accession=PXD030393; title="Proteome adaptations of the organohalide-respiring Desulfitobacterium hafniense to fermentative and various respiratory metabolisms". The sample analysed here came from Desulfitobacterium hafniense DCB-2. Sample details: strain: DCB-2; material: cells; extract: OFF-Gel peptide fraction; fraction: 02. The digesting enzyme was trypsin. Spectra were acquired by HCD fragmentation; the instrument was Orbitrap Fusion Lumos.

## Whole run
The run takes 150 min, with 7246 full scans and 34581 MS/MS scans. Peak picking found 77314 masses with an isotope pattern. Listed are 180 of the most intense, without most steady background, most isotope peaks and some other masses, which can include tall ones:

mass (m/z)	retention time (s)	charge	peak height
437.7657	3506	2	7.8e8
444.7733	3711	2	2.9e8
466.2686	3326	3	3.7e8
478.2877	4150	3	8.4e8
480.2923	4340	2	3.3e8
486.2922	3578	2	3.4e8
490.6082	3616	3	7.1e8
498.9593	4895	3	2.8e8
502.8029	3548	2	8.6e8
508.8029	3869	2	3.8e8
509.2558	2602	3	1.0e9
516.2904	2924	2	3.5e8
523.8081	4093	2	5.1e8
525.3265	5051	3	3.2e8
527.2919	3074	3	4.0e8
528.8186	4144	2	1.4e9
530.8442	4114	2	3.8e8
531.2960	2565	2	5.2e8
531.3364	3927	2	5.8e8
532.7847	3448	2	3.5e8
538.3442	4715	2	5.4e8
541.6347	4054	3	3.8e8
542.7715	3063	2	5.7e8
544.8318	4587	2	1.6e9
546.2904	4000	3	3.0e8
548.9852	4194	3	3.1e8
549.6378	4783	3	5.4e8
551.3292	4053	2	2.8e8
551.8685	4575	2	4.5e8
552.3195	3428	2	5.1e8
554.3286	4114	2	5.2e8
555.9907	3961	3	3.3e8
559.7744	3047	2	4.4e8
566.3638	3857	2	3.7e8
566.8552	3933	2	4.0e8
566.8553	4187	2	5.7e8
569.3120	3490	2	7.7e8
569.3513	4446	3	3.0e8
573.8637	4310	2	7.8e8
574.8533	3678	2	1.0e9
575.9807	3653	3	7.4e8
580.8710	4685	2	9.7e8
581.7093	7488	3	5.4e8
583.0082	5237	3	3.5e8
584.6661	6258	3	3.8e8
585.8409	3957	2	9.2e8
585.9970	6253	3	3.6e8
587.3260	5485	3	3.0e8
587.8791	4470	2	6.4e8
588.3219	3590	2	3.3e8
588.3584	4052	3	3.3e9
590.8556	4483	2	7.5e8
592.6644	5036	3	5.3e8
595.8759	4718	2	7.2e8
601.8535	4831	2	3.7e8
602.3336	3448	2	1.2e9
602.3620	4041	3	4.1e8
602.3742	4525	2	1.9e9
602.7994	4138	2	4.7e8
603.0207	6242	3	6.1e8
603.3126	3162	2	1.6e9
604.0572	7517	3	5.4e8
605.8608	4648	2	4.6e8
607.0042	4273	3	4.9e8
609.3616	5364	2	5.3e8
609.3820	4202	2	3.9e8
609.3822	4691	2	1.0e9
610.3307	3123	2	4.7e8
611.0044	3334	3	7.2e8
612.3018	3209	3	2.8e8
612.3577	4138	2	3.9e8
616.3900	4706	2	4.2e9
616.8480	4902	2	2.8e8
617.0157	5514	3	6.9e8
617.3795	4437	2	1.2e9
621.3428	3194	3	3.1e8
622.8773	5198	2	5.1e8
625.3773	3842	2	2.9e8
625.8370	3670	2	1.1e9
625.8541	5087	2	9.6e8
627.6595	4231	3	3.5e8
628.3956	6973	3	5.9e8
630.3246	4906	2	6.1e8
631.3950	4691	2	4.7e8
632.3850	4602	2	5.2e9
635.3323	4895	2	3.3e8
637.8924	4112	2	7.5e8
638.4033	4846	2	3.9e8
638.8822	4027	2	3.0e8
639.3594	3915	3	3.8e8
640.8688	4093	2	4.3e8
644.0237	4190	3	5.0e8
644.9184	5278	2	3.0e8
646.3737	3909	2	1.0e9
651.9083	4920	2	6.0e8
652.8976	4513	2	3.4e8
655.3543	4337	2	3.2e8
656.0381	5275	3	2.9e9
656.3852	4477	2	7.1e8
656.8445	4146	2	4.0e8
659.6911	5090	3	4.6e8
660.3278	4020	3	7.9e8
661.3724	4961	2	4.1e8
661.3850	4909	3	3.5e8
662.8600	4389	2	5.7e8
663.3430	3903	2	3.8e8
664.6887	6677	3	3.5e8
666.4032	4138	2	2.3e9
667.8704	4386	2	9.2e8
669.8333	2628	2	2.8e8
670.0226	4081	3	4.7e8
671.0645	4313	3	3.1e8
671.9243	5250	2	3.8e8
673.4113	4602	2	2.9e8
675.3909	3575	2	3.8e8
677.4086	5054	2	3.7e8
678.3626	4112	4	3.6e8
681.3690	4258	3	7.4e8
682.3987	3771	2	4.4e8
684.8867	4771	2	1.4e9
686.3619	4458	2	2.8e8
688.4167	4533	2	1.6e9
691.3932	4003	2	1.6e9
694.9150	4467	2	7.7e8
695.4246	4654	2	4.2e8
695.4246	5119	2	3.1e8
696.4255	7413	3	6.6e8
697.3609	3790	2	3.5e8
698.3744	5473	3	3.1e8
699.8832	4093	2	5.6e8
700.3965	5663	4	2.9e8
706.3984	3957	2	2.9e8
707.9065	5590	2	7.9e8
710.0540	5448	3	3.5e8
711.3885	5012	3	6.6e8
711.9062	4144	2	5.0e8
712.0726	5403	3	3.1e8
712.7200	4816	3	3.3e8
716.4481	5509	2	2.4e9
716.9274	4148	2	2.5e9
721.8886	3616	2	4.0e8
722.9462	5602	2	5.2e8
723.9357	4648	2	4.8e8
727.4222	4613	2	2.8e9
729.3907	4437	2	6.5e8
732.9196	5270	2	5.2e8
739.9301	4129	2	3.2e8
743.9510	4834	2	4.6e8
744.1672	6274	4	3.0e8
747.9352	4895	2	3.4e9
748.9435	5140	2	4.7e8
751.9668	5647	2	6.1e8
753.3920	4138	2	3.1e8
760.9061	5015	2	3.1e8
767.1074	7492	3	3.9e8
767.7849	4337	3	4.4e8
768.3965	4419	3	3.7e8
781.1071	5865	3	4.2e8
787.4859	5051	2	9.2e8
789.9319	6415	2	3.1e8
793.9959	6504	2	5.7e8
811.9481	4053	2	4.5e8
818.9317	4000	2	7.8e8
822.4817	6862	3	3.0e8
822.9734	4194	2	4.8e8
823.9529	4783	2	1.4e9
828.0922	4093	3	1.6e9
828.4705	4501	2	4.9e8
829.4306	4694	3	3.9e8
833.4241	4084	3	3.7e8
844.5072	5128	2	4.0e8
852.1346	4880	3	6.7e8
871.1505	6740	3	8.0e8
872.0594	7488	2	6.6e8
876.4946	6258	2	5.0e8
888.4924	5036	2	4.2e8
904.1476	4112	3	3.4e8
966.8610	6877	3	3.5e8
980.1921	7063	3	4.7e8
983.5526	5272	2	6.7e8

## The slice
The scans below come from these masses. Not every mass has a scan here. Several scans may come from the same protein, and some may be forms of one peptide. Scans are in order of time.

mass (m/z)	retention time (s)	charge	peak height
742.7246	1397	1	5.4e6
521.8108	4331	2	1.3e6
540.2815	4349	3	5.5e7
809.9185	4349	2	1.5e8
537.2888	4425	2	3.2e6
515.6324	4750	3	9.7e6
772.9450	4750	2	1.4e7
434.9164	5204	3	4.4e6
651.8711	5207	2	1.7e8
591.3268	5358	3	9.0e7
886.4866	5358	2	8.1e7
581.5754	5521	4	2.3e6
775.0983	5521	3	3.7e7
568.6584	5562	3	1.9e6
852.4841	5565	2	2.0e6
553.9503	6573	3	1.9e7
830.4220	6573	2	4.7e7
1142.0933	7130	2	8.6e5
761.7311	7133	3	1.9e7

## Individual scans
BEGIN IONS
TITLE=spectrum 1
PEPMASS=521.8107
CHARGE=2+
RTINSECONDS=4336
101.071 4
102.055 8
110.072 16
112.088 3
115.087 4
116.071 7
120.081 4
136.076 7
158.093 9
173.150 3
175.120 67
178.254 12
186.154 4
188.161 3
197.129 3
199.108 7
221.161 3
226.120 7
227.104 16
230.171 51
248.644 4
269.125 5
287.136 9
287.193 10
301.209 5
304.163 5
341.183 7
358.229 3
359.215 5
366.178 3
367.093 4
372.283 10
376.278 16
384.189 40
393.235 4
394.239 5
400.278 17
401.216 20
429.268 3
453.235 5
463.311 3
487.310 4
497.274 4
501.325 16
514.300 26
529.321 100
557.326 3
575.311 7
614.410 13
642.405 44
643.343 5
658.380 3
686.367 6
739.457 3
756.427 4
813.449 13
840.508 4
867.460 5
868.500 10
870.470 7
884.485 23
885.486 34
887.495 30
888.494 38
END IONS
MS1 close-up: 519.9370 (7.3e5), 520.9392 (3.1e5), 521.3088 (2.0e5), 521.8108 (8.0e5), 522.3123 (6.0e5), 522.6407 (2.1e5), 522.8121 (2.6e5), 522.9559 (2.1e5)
Call: [TMT6plex]-GLEIPER (high)
Protein: NADH-quinone oxidoreductase subunit D (nuoD, Q24UB8)
Fragment matches: 175.120 (y1+ +R), 304.163 (y2+ +E), 401.216 (y3+ +P), 514.300 (y4+ +I), 643.343 (y5+ +E), 756.427 (y6+ +L), 287.193 (b1+ +[TMT6plex]-G), 400.278 (b2+ +L), 529.321 (b3+ +E), 642.405 (b4+ +I), 739.457 (b5+ +P), 868.500 (b6+ +E), 158.093 (y1-NH3+), 287.136 (y2-NH3+), 384.189 (y3-NH3+), 497.274 (y4-NH3+), 372.283 (a2+), 501.325 (a3+), 614.410 (a4+), 840.508 (a6+), 199.108 (int(PE-CO)), 227.104 (int(PE)), 102.055 (immonium E), 112.088 (immonium R-NH3), 230.171 (intact tag)

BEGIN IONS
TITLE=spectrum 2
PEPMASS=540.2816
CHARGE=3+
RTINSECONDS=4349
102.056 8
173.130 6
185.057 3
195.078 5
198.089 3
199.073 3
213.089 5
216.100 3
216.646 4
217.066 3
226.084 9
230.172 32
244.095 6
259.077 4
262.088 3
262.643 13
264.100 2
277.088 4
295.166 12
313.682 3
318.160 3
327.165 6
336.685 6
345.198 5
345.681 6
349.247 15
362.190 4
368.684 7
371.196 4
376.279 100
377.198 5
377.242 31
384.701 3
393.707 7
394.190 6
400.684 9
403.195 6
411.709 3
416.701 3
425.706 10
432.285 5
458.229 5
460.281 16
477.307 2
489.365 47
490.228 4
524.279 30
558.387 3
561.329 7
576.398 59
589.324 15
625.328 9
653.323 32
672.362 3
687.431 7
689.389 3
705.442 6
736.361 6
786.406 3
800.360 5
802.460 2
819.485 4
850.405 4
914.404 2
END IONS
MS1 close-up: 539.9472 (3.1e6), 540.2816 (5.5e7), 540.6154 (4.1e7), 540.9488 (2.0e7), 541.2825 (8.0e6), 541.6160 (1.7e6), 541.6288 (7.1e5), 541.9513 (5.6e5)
Call: [TMT6plex]-FM[Oxidation]EM[Oxidation]NESLK[TMT6plex] (high)
Protein: NADH-quinone oxidoreductase subunit D (nuoD, Q24UB8)
Fragment matches: 376.279 (y1+ +K[TMT6plex]), 489.365 (y2+ +L), 576.398 (y3+ +S), 705.442 (y4+ +E), 819.485 (y5+ +N), 377.242 (b1+ +[TMT6plex]-F), 524.279 (b2+ +M[Oxidation]), 653.323 (b3+ +E), 800.360 (b4+ +M[Oxidation]), 914.404 (b5+ +N), 558.387 (y3-H2O+), 687.431 (y4-H2O+), 802.460 (y5-NH3+), 460.281 (b2-CH4SO+), 589.324 (b3-CH4SO+), 736.361 (b4-CH4SO+), 850.405 (b5-CH4SO+), 349.247 (a1+), 625.328 (a3+), 216.100 (int(NE-CO)), 226.084 (int(NE-H2O)), 244.095 (int(NE)), 259.077 (int(M[Oxidation]E-H2O)), 262.088 (int(M[Oxidation]N)), 277.088 (int(M[Oxidation]E)), 102.056 (immonium E), 230.172 (intact tag)

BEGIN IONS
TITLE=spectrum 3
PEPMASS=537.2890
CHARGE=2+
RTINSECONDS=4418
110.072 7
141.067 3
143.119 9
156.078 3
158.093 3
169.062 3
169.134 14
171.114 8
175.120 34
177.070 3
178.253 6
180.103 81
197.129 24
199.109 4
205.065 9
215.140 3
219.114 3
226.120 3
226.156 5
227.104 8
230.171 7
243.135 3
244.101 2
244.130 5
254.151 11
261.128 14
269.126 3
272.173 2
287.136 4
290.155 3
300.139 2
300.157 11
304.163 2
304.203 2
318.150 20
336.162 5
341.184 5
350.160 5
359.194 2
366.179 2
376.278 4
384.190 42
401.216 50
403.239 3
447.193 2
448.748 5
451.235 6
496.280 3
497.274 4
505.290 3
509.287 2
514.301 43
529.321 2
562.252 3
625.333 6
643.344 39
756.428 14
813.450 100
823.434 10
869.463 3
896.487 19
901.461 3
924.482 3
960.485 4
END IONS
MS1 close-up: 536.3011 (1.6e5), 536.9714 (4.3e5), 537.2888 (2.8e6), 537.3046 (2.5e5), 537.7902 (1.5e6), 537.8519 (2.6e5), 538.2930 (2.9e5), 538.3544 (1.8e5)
Against scan 1, the neutral mass is about 30.96 Da heavier. Recurring here: scan 1's y1+, y2+, y3+, y4+, y5+ and y6+. Moved by the same mass: that scan's b1+ to 318.150 (b3+ here).
Call: LM[Oxidation]GLEIPER (high)
Protein: NADH-quinone oxidoreductase subunit D (nuoD, Q24UB8)
Fragment matches: 175.120 (y1+ +R), 304.163 (y2+ +E), 401.216 (y3+ +P), 514.301 (y4+ +I), 643.344 (y5+ +E), 756.428 (y6+ +L), 813.450 (y7+ +G), 960.485 (y8+ +M[Oxidation]), 261.128 (b2+ +LM[Oxidation]), 318.150 (b3+ +G), 158.093 (y1-NH3+), 287.136 (y2-NH3+), 384.190 (y3-NH3+), 497.274 (y4-NH3+), 625.333 (y5-H2O+), 896.487 (y8-CH4SO+), 197.129 (b2-CH4SO+), 254.151 (b3-CH4SO+), 300.139 (b3-H2O+), 496.280 (b5-CH4SO+), 290.155 (a3+), 505.290 (prec-CH4SO++), 143.119 (int(GL-CO)), 171.114 (int(GL)), 177.070 (int(M[Oxidation]G-CO)), 199.109 (int(PE-CO)), 205.065 (int(M[Oxidation]G)), 215.140 (int(LE-CO)), 227.104 (int(PE)), 243.135 (int(LE)), 300.157 (int(GLE)), 447.193 (int(M[Oxidation]GLE))

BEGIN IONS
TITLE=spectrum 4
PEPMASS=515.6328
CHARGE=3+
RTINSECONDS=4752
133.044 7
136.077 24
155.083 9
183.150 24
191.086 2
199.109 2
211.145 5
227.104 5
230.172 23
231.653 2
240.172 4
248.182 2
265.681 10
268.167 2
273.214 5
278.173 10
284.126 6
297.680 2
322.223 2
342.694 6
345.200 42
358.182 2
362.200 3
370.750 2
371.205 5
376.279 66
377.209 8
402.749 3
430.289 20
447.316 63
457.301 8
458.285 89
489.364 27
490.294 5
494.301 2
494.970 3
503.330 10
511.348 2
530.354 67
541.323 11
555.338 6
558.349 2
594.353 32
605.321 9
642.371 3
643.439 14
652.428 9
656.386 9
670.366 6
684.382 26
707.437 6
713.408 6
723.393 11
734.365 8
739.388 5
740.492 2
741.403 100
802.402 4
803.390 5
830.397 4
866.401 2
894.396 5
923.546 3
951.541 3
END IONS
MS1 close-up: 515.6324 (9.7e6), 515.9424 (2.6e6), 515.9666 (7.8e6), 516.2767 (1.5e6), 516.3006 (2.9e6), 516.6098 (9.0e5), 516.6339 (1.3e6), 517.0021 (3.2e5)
Call: [TMT6plex]-DIPEGPIM[Oxidation]AK[TMT6plex] (high)
Protein: NADH-quinone oxidoreductase subunit D (nuoD, Q24UB8)
Fragment matches: 376.279 (y1+ +K[TMT6plex]), 447.316 (y2+ +A), 594.353 (y3+ +M[Oxidation]), 297.680 (y3++), 707.437 (y4+ +I), 402.749 (y5++ +P), 345.200 (b1+ +[TMT6plex]-D), 458.285 (b2+ +I), 555.338 (b3+ +P), 684.382 (b4+ +E), 741.403 (b5+ +G), 951.541 (b7+ +PI), 530.354 (y3-CH4SO+), 265.681 (y3-CH4SO++), 643.439 (y4-CH4SO+), 740.492 (y5-CH4SO+), 370.750 (y5-CH4SO++), 723.393 (b5-H2O+), 430.289 (a2+), 656.386 (a4+), 713.408 (a5+), 923.546 (a7+), 494.301 (prec-CH4SO+++), 155.083 (int(GP)), 183.150 (int(IP-CO)), 199.109 (int(PE-CO)), 211.145 (int(IP)), 227.104 (int(PE)), 268.167 (int(GPI)), 284.126 (int(PEG)), 358.182 (int(PIM[Oxidation])), 230.172 (intact tag)

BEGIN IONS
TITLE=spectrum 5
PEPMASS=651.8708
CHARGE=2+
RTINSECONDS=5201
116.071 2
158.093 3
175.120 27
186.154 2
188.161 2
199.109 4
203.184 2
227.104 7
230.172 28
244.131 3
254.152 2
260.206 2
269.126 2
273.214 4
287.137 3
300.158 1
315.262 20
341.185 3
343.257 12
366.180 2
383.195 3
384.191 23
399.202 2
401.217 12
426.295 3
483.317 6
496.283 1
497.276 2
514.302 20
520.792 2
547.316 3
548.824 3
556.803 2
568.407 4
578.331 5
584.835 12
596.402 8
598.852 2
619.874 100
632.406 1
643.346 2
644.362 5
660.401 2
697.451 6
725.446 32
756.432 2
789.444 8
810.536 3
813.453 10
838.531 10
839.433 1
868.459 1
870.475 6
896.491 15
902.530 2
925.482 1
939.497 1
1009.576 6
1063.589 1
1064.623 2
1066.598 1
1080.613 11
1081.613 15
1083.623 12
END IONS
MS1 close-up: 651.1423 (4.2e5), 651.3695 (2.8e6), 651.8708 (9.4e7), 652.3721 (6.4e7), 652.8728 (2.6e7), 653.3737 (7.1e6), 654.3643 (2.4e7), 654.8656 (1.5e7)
Compared with scan 3, this peptide measures about 229.16 Da heavier. Shared peaks include that scan's y1+, y3+, y4+, y5+, y6+ and y7+. Moved by the same mass: that scan's b3+ to 547.316.
Call: [TMT6plex]-LM[Oxidation]GLEIPER (high)
Protein: NADH-quinone oxidoreductase subunit D (nuoD, Q24UB8)
Fragment matches: 175.120 (y1+ +R), 401.217 (y3+ +PE), 514.302 (y4+ +I), 643.346 (y5+ +E), 756.432 (y6+ +L), 813.453 (y7+ +G), 343.257 (b1+ +[TMT6plex]-L), 547.316 (b3+ +M[Oxidation]G), 660.401 (b4+ +L), 789.444 (b5+ +E), 902.530 (b6+ +I), 158.093 (y1-NH3+), 287.137 (y2-NH3+), 384.191 (y3-NH3+), 497.276 (y4-NH3+), 896.491 (y8-CH4SO+), 426.295 (b2-CH4SO+), 483.317 (b3-CH4SO+), 596.402 (b4-CH4SO+), 725.446 (b5-CH4SO+), 838.531 (b6-CH4SO+), 1064.623 (b8-CH4SO+), 315.262 (a1+), 632.406 (a4+), 619.874 (prec-CH4SO++), 300.158 (int(GLE)), 230.172 (intact tag)

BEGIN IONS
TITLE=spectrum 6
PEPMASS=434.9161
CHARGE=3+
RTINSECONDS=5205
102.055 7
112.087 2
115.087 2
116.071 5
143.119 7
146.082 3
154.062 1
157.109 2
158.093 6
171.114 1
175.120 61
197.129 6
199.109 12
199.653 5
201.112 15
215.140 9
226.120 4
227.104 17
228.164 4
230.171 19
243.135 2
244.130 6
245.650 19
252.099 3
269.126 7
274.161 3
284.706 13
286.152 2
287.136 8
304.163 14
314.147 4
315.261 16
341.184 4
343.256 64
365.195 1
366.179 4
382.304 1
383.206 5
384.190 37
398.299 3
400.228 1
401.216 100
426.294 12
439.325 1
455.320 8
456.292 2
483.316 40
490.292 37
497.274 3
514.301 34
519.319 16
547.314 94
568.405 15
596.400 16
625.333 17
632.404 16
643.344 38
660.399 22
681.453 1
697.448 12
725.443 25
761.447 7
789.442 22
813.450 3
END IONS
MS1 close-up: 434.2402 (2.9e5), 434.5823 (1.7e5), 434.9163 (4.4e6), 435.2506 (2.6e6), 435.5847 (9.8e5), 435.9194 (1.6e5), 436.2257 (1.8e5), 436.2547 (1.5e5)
The same neutral mass as scan 5, at another charge and at about the same time. The peaks in common include scan 5's b3+, b4+, b5+, y1+, y3+, y4+, y5+ and y7+.
Call: [TMT6plex]-LM[Oxidation]GLEIPER (high)
Protein: NADH-quinone oxidoreductase subunit D (nuoD, Q24UB8)
Fragment matches: 175.120 (y1+ +R), 304.163 (y2+ +E), 401.216 (y3+ +P), 201.112 (y3++), 514.301 (y4+ +I), 643.344 (y5+ +E), 813.450 (y7+ +GL), 343.256 (b1+ +[TMT6plex]-L), 490.292 (b2+ +M[Oxidation]), 547.314 (b3+ +G), 660.399 (b4+ +L), 789.442 (b5+ +E), 157.109 (y1-H2O+), 158.093 (y1-NH3+), 286.152 (y2-H2O+), 287.136 (y2-NH3+), 383.206 (y3-H2O+), 384.190 (y3-NH3+), 497.274 (y4-NH3+), 625.333 (y5-H2O+), 426.294 (b2-CH4SO+), 483.316 (b3-CH4SO+), 596.400 (b4-CH4SO+), 725.443 (b5-CH4SO+), 315.261 (a1+), 519.319 (a3+), 632.404 (a4+), 761.447 (a5+), 143.119 (int(GL-CO)), 171.114 (int(GL)), 199.109 (int(PE-CO)), 215.140 (int(LE-CO)), 227.104 (int(PE)), 243.135 (int(LE)), 102.055 (immonium E), 112.087 (immonium R-NH3), 230.171 (intact tag)

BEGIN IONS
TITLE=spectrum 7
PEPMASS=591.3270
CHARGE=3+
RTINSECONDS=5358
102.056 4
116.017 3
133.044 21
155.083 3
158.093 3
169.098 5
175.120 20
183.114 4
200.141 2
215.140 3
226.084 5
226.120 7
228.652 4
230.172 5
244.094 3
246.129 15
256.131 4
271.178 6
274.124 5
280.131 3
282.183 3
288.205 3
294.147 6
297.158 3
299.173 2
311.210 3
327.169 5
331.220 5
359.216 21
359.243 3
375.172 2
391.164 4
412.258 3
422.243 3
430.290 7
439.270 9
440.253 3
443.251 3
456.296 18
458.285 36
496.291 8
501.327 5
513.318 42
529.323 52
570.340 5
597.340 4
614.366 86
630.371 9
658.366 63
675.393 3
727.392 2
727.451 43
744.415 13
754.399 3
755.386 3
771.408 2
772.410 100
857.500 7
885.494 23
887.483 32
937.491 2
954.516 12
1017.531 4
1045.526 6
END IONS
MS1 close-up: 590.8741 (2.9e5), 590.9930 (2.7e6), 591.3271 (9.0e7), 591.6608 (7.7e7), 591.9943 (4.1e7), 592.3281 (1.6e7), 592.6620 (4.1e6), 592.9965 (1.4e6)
Call: [TMT6plex]-EVAENLC[Carbamidomethyl]ITGPALR (high)
Protein: NADH-quinone oxidoreductase subunit D (nuoD, Q24UB8)
Fragment matches: 175.120 (y1+ +R), 288.205 (y2+ +L), 359.243 (y3+ +A), 456.296 (y4+ +P), 228.652 (y4++), 513.318 (y5+ +G), 614.366 (y6+ +T), 727.451 (y7+ +I), 887.483 (y8+ +C[Carbamidomethyl]), 359.216 (b1+ +[TMT6plex]-E), 458.285 (b2+ +V), 529.323 (b3+ +A), 658.366 (b4+ +E), 772.410 (b5+ +N), 885.494 (b6+ +L), 1045.526 (b7+ +C[Carbamidomethyl]), 158.093 (y1-NH3+), 271.178 (y2-NH3+), 439.270 (y4-NH3+), 496.291 (y5-NH3+), 597.340 (y6-NH3+), 299.173 (y6-NH3++), 754.399 (b5-H2O+), 755.386 (b5-NH3+), 331.220 (a1+), 430.290 (a2+), 501.327 (a3+), 630.371 (a4+), 744.415 (a5+), 857.500 (a6+), 1017.531 (a7+), 155.083 (int(GP)), 169.098 (int(PA)), 215.140 (int(IT)), 226.084 (int(EN-H2O)), 226.120 (int(GPA)), 244.094 (int(EN)), 246.129 (int(LC[Carbamidomethyl]-CO)), 256.131 (int(TGP)), 274.124 (int(LC[Carbamidomethyl])), 282.183 (int(PAL)), 327.169 (int(TGPA)), 375.172 (int(C[Carbamidomethyl]IT)), 102.056 (immonium E), 133.044 (immonium C(cam)), 230.172 (intact tag)

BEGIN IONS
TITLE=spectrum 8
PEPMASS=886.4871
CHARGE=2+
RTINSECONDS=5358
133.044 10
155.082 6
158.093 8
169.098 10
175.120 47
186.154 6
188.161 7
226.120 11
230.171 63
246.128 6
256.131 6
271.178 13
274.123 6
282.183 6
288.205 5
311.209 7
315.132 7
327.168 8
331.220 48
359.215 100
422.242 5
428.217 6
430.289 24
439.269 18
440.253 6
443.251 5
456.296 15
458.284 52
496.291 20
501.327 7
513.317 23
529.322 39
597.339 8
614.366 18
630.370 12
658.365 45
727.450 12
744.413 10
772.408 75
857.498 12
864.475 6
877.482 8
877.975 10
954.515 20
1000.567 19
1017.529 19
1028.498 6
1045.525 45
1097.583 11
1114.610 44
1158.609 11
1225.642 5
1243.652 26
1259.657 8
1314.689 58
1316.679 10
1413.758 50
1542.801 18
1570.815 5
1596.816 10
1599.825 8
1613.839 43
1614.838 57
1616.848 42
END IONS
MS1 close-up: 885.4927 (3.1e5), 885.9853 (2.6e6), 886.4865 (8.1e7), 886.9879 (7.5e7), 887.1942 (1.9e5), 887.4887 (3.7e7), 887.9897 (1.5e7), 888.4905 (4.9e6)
The same neutral mass as scan 7, at another charge and at about the same time. The peaks in common include scan 7's b5+, b7+, y1+, y2+, y4+, y5+, y6+ and y7+.
Call: [TMT6plex]-EVAENLC[Carbamidomethyl]ITGPALR (high)
Protein: NADH-quinone oxidoreductase subunit D (nuoD, Q24UB8)
Fragment matches: 175.120 (y1+ +R), 288.205 (y2+ +L), 456.296 (y4+ +PA), 513.317 (y5+ +G), 614.366 (y6+ +T), 727.450 (y7+ +I), 1000.567 (y9+ +LC[Carbamidomethyl]), 1114.610 (y10+ +N), 1243.652 (y11+ +E), 1314.689 (y12+ +A), 1413.758 (y13+ +V), 359.215 (b1+ +[TMT6plex]-E), 458.284 (b2+ +V), 529.322 (b3+ +A), 658.365 (b4+ +E), 772.408 (b5+ +N), 1045.525 (b7+ +LC[Carbamidomethyl]), 1158.609 (b8+ +I), 1259.657 (b9+ +T), 1316.679 (b10+ +G), 158.093 (y1-NH3+), 271.178 (y2-NH3+), 439.269 (y4-NH3+), 496.291 (y5-NH3+), 597.339 (y6-NH3+), 1097.583 (y10-NH3+), 1225.642 (y11-H2O+), 1028.498 (b7-NH3+), 331.220 (a1+), 430.289 (a2+), 501.327 (a3+), 630.370 (a4+), 744.413 (a5+), 1017.529 (a7+), 877.482 (prec-H2O++), 877.975 (prec-NH3++), 155.082 (int(GP)), 169.098 (int(PA)), 226.120 (int(GPA)), 246.128 (int(LC[Carbamidomethyl]-CO)), 256.131 (int(TGP)), 274.123 (int(LC[Carbamidomethyl])), 282.183 (int(PAL)), 315.132 (int(AEN)), 327.168 (int(TGPA)), 428.217 (int(AENL)), 133.044 (immonium C(cam)), 230.171 (intact tag)

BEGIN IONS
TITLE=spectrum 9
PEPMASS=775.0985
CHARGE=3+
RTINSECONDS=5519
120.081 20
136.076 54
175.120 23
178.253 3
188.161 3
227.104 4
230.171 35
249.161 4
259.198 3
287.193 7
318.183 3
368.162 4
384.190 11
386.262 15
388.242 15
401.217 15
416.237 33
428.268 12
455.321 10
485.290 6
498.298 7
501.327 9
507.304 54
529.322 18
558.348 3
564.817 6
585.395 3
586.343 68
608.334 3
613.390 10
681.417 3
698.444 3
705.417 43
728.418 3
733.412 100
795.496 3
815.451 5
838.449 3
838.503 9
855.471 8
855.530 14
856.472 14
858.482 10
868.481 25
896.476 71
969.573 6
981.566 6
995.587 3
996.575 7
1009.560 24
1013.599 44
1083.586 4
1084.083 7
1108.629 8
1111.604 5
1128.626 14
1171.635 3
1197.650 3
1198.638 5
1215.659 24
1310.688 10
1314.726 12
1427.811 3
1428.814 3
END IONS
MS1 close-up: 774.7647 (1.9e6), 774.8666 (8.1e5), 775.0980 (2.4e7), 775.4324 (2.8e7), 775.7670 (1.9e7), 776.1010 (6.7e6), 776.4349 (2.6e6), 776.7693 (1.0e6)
Call: [TMT6plex]-GELGFYIVSN[Deamidated]GTPK[TMT6plex]PER (high)
Protein: NADH-quinone oxidoreductase subunit D (nuoD, Q24UB8)
Fragment matches: 175.120 (y1+ +R), 401.217 (y3+ +PE), 855.530 (y5+ +PK[TMT6plex]), 428.268 (y5++), 1013.599 (y7+ +GT), 507.304 (y7++), 1128.626 (y8+ +N[Deamidated]), 564.817 (y8++), 1215.659 (y9+ +S), 608.334 (y9++), 1314.726 (y10+ +V), 1427.811 (y11+ +I), 287.193 (b1+ +[TMT6plex]-G), 416.237 (b2+ +E), 529.322 (b3+ +L), 586.343 (b4+ +G), 733.412 (b5+ +F), 896.476 (b6+ +Y), 1009.560 (b7+ +I), 1108.629 (b8+ +V), 1310.688 (b10+ +SN[Deamidated]), 384.190 (y3-NH3+), 838.503 (y5-NH3+), 995.587 (y7-H2O+), 996.575 (y7-NH3+), 498.298 (y7-H2O++), 1111.604 (y8-NH3+), 1197.650 (y9-H2O+), 1198.638 (y9-NH3+), 259.198 (a1+), 388.242 (a2+), 501.327 (a3+), 558.348 (a4+), 705.417 (a5+), 868.481 (a6+), 981.566 (a7+), 227.104 (int(PE)), 318.183 (int(LGF)), 368.162 (int(GFY)), 455.321 (int(PK[TMT6plex])), 613.390 (int(GTPK[TMT6plex])), 681.417 (int(PK[TMT6plex]PE)), 120.081 (immonium F), 136.076 (immonium Y), 230.171 (intact tag), 1428.814 (y11+ M+1)

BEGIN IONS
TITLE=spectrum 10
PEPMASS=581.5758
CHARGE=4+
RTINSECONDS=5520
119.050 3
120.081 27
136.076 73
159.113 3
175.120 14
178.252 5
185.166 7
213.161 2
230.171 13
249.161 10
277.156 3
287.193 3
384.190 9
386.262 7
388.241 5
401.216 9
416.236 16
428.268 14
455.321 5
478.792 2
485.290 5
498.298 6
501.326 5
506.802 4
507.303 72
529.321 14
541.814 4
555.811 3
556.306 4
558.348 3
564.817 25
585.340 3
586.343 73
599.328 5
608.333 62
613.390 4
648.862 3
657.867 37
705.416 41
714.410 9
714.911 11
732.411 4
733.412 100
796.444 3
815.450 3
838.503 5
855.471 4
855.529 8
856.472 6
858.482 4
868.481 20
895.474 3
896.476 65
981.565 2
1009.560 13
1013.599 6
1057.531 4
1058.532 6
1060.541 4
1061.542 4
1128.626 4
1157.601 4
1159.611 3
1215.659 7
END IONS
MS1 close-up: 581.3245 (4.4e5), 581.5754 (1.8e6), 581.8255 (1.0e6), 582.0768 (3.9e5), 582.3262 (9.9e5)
Same neutral mass as scan 9, at another charge and at about the same time. Shared peaks include scan 9's y5+, y5++, y7+, y7++, y8+, y8++, y9+ and y9++.
Call: [TMT6plex]-GELGFYIVSN[Deamidated]GTPK[TMT6plex]PER (high)
Protein: NADH-quinone oxidoreductase subunit D (nuoD, Q24UB8)
Fragment matches: 175.120 (y1+ +R), 401.216 (y3+ +PE), 855.529 (y5+ +PK[TMT6plex]), 428.268 (y5++), 478.792 (y6++ +T), 1013.599 (y7+ +G), 507.303 (y7++), 1128.626 (y8+ +N[Deamidated]), 564.817 (y8++), 1215.659 (y9+ +S), 608.333 (y9++), 657.867 (y10++ +V), 714.410 (y11++ +I), 287.193 (b1+ +[TMT6plex]-G), 416.236 (b2+ +E), 529.321 (b3+ +L), 586.343 (b4+ +G), 733.412 (b5+ +F), 896.476 (b6+ +Y), 1009.560 (b7+ +I), 384.190 (y3-NH3+), 838.503 (y5-NH3+), 498.298 (y7-H2O++), 555.811 (y8-H2O++), 556.306 (y8-NH3++), 599.328 (y9-H2O++), 648.862 (y10-H2O++), 388.241 (a2+), 501.326 (a3+), 558.348 (a4+), 705.416 (a5+), 868.481 (a6+), 981.565 (a7+), 185.166 (int(IV-CO)), 213.161 (int(IV)), 249.161 (int(YI-CO)), 277.156 (int(YI)), 455.321 (int(PK[TMT6plex])), 613.390 (int(GTPK[TMT6plex])), 120.081 (immonium F), 136.076 (immonium Y), 230.171 (intact tag), 714.911 (y11++ M+1)

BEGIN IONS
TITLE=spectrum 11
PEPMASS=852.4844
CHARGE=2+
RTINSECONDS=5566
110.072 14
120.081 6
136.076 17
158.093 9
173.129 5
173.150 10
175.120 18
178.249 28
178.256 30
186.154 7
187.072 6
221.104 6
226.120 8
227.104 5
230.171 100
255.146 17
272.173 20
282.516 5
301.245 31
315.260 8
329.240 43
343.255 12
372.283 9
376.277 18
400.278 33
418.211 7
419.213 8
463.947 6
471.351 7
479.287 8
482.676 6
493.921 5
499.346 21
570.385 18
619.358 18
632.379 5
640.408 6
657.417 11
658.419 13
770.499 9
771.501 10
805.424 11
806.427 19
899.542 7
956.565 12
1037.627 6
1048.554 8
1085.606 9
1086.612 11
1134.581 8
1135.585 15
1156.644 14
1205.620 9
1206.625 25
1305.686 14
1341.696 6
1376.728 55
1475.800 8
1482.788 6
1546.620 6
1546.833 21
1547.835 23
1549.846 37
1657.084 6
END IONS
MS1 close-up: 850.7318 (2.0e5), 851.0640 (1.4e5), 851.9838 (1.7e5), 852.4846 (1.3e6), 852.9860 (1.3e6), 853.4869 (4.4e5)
Call: [TMT6plex]-VAVASLEGEAIYPR (high)
Protein: Transcriptional regulator, LysR family (Dhaf_2038, B8FRG0)
Fragment matches: 175.120 (y1+ +R), 272.173 (y2+ +P), 619.358 (y5+ +AIY), 805.424 (y7+ +GE), 1134.581 (y10+ +SLE), 1205.620 (y11+ +A), 329.240 (b1+ +[TMT6plex]-V), 400.278 (b2+ +A), 499.346 (b3+ +V), 570.385 (b4+ +A), 657.417 (b5+ +S), 770.499 (b6+ +L), 899.542 (b7+ +E), 956.565 (b8+ +G), 1085.606 (b9+ +E), 1156.644 (b10+ +A), 158.093 (y1-NH3+), 255.146 (y2-NH3+), 418.211 (y3-NH3+), 301.245 (a1+), 372.283 (a2+), 471.351 (a3+), 136.076 (immonium Y), 230.171 (intact tag), 1086.612 (b9+ M+1)

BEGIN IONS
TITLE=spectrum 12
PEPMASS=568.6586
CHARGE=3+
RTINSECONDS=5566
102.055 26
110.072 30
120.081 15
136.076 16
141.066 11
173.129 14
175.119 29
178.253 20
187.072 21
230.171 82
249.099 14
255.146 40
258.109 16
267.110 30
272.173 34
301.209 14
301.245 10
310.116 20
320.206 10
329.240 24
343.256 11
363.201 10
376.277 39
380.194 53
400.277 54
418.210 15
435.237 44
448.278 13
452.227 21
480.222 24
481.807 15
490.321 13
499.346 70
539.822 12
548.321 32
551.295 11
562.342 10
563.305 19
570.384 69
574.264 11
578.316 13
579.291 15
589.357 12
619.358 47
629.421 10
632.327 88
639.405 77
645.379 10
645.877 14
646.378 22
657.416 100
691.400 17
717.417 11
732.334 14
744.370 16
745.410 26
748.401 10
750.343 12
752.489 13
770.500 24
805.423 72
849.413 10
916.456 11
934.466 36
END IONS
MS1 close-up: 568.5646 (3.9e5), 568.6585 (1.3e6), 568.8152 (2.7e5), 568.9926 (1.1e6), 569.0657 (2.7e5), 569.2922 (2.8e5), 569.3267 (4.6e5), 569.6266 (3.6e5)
Same neutral mass as scan 11, at another charge and at about the same time. Recurring here: that scan's b3+, b4+, b5+, b6+, y1+, y2+, y5+ and y7+.
Call: [TMT6plex]-VAVASLEGEAIYPR (high)
Protein: Transcriptional regulator, LysR family (Dhaf_2038, B8FRG0)
Fragment matches: 175.119 (y1+ +R), 272.173 (y2+ +P), 435.237 (y3+ +Y), 548.321 (y4+ +I), 619.358 (y5+ +A), 748.401 (y6+ +E), 805.423 (y7+ +G), 934.466 (y8+ +E), 329.240 (b1+ +[TMT6plex]-V), 400.277 (b2+ +A), 499.346 (b3+ +V), 570.384 (b4+ +A), 657.416 (b5+ +S), 770.500 (b6+ +L), 255.146 (y2-NH3+), 418.210 (y3-NH3+), 916.456 (y8-H2O+), 639.405 (b5-H2O+), 752.489 (b6-H2O+), 301.245 (a1+), 629.421 (a5+), 187.072 (int(EG)), 258.109 (int(GEA)), 102.055 (immonium E), 136.076 (immonium Y), 230.171 (intact tag)

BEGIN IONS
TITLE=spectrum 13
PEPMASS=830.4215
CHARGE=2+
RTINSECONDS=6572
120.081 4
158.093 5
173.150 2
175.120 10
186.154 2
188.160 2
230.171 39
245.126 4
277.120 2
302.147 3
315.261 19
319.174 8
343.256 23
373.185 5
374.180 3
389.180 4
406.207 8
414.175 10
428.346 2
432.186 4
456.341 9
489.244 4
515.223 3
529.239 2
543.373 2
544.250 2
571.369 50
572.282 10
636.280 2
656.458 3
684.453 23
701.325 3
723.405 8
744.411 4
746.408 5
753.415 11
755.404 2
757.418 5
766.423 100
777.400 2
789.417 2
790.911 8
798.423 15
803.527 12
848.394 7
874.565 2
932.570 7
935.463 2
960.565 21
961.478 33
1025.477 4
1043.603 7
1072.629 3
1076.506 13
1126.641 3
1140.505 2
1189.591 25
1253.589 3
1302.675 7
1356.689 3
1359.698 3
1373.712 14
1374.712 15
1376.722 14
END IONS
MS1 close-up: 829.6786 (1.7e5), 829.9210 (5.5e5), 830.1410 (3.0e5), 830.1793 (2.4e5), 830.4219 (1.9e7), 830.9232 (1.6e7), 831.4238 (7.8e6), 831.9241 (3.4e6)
Call: [TMT6plex]-ILDLFEM[Oxidation]M[Oxidation]SGSR (high)
Protein: NADH-quinone oxidoreductase subunit D (nuoD, Q24UB8)
Fragment matches: 175.120 (y1+ +R), 319.174 (y3+ +GS), 406.207 (y4+ +S), 343.256 (b1+ +[TMT6plex]-I), 456.341 (b2+ +L), 571.369 (b3+ +D), 684.453 (b4+ +L), 960.565 (b6+ +FE), 158.093 (y1-NH3+), 245.126 (y2-NH3+), 302.147 (y3-NH3+), 389.180 (y4-NH3+), 489.244 (y5-CH4SO+), 636.280 (y6-CH4SO+), 1025.477 (y9-CH4SO+), 1140.505 (y10-CH4SO+), 1253.589 (y11-CH4SO+), 1043.603 (b7-CH4SO+), 315.261 (a1+), 428.346 (a2+), 543.373 (a3+), 656.458 (a4+), 932.570 (a6+), 798.423 (prec-CH4SO++), 120.081 (immonium F), 230.171 (intact tag)

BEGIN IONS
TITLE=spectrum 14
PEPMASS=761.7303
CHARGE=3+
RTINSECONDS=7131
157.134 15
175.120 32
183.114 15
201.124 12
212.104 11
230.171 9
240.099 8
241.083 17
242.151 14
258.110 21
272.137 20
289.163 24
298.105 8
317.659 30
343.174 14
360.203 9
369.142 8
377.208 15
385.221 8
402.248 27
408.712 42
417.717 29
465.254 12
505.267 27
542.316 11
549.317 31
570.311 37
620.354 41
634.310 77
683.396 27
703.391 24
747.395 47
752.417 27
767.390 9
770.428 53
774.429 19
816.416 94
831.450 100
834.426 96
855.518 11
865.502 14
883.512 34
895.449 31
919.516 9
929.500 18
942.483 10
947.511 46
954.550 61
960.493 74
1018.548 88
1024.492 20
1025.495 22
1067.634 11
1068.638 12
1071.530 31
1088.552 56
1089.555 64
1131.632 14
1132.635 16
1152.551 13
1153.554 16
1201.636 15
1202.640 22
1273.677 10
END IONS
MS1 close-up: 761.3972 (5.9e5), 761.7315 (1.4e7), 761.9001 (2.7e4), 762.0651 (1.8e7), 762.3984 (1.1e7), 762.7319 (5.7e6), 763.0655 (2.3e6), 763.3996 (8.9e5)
Call: [TMT6plex]-M[Oxidation]QEISLAIQEGAM[Oxidation]AFLNR (high)
Protein: Putative K(+)-stimulated pyrophosphate-energized sodium pump (hppA, B8FXV7)
Fragment matches: 175.120 (y1+ +R), 289.163 (y2+ +N), 402.248 (y3+ +L), 549.317 (y4+ +F), 620.354 (y5+ +A), 767.390 (y6+ +M[Oxidation]), 895.449 (y8+ +GA), 1024.492 (y9+ +E), 1152.551 (y10+ +Q), 377.208 (b1+ +[TMT6plex]-M[Oxidation]), 505.267 (b2+ +Q), 634.310 (b3+ +E), 747.395 (b4+ +I), 834.426 (b5+ +S), 947.511 (b6+ +L), 1018.548 (b7+ +A), 1131.632 (b8+ +I), 272.137 (y2-NH3+), 385.221 (y3-NH3+), 703.391 (y6-CH4SO+), 774.429 (y7-CH4SO+), 831.450 (y8-CH4SO+), 960.493 (y9-CH4SO+), 1088.552 (y10-CH4SO+), 1201.636 (y11-CH4SO+), 570.311 (b3-CH4SO+), 683.396 (b4-CH4SO+), 770.428 (b5-CH4SO+), 816.416 (b5-H2O+), 883.512 (b6-CH4SO+), 929.500 (b6-H2O+), 954.550 (b7-CH4SO+), 1067.634 (b8-CH4SO+), 919.516 (a6+), 183.114 (int(IS-H2O)), 201.124 (int(IS)), 240.099 (int(QE-H2O)), 242.151 (int(IQ)), 258.110 (int(QE)), 230.171 (intact tag), 1025.495 (y9+ M+1), 1068.638 (b8-CH4SO+ M+1), 1089.555 (y10-CH4SO+ M+1), 1132.635 (b8+ M+1), 1153.554 (y10+ M+1), 1202.640 (y11-CH4SO+ M+1)

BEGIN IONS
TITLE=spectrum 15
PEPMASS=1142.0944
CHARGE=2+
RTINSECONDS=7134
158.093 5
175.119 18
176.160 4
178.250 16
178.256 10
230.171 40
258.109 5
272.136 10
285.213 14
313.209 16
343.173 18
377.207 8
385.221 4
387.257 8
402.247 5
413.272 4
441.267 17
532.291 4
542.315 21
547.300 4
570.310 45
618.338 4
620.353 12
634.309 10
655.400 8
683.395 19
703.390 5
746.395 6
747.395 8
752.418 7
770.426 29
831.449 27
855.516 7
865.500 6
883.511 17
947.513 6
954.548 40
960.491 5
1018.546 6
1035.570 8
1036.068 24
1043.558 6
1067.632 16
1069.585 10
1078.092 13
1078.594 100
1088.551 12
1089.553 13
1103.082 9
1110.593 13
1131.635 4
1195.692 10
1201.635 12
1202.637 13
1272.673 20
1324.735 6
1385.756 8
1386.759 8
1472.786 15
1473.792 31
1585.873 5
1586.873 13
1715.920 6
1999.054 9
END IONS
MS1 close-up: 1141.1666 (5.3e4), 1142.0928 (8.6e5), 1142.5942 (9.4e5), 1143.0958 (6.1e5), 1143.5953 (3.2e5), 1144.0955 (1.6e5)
The same neutral mass as scan 14, at another charge and at about the same time. The peaks in common include that scan's b3+, b4+, b6+, b7+, b8+, y1+, y3+ and y5+.
Call: [TMT6plex]-M[Oxidation]QEISLAIQEGAM[Oxidation]AFLNR (fairly high)
Protein: Putative K(+)-stimulated pyrophosphate-energized sodium pump (hppA, B8FXV7)
Fragment matches: 175.119 (y1+ +R), 402.247 (y3+ +LN), 620.353 (y5+ +AF), 377.207 (b1+ +[TMT6plex]-M[Oxidation]), 634.309 (b3+ +QE), 747.395 (b4+ +I), 947.513 (b6+ +SL), 1018.546 (b7+ +A), 1131.635 (b8+ +I), 158.093 (y1-NH3+), 272.136 (y2-NH3+), 385.221 (y3-NH3+), 532.291 (y4-NH3+), 703.390 (y6-CH4SO+), 831.449 (y8-CH4SO+), 960.491 (y9-CH4SO+), 1088.551 (y10-CH4SO+), 1201.635 (y11-CH4SO+), 1272.673 (y12-CH4SO+), 1385.756 (y13-CH4SO+), 1472.786 (y14-CH4SO+), 1585.873 (y15-CH4SO+), 441.267 (b2-CH4SO+), 570.310 (b3-CH4SO+), 683.395 (b4-CH4SO+), 770.426 (b5-CH4SO+), 883.511 (b6-CH4SO+), 954.548 (b7-CH4SO+), 1067.632 (b8-CH4SO+), 1195.692 (b9-CH4SO+), 1324.735 (b10-CH4SO+), 230.171 (intact tag), 1089.553 (y10-CH4SO+ M+1), 1202.637 (y11-CH4SO+ M+1), 1386.759 (y13-CH4SO+ M+1)

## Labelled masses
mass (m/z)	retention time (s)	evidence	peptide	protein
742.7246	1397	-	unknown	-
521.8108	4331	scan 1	[TMT6plex]-GLEIPER	nuoD
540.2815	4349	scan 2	[TMT6plex]-FM[Oxidation]EM[Oxidation]NESLK[TMT6plex]	nuoD
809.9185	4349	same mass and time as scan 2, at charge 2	[TMT6plex]-FM[Oxidation]EM[Oxidation]NESLK[TMT6plex]	nuoD
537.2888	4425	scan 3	LM[Oxidation]GLEIPER	nuoD
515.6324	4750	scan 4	[TMT6plex]-DIPEGPIM[Oxidation]AK[TMT6plex]	nuoD
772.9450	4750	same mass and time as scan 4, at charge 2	[TMT6plex]-DIPEGPIM[Oxidation]AK[TMT6plex]	nuoD
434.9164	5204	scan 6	[TMT6plex]-LM[Oxidation]GLEIPER	nuoD
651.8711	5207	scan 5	[TMT6plex]-LM[Oxidation]GLEIPER	nuoD
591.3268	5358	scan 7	[TMT6plex]-EVAENLC[Carbamidomethyl]ITGPALR	nuoD
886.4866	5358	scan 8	[TMT6plex]-EVAENLC[Carbamidomethyl]ITGPALR	nuoD
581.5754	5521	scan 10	[TMT6plex]-GELGFYIVSN[Deamidated]GTPK[TMT6plex]PER	nuoD
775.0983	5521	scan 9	[TMT6plex]-GELGFYIVSN[Deamidated]GTPK[TMT6plex]PER	nuoD
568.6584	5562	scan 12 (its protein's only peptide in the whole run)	[TMT6plex]-VAVASLEGEAIYPR	Transcriptional regulator, LysR family (B8FRG0) (rests on one peptide)
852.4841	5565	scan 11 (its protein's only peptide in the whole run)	[TMT6plex]-VAVASLEGEAIYPR	Transcriptional regulator, LysR family (B8FRG0) (rests on one peptide)
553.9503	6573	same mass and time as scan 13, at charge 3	[TMT6plex]-ILDLFEM[Oxidation]M[Oxidation]SGSR	nuoD
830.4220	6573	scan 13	[TMT6plex]-ILDLFEM[Oxidation]M[Oxidation]SGSR	nuoD
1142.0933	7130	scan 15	[TMT6plex]-M[Oxidation]QEISLAIQEGAM[Oxidation]AFLNR	hppA
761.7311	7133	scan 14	[TMT6plex]-M[Oxidation]QEISLAIQEGAM[Oxidation]AFLNR	hppA

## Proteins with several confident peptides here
- Scans 1, 2, 3, 4, 5, 6, 7, 8, 9, 10 and 13: 7 peptides of NADH-quinone oxidoreductase subunit D (nuoD, Q24UB8). These scans cover residues 90-98, 142-153, 213-226, 266-274, 282-291 and 312-328 of its 370 residues.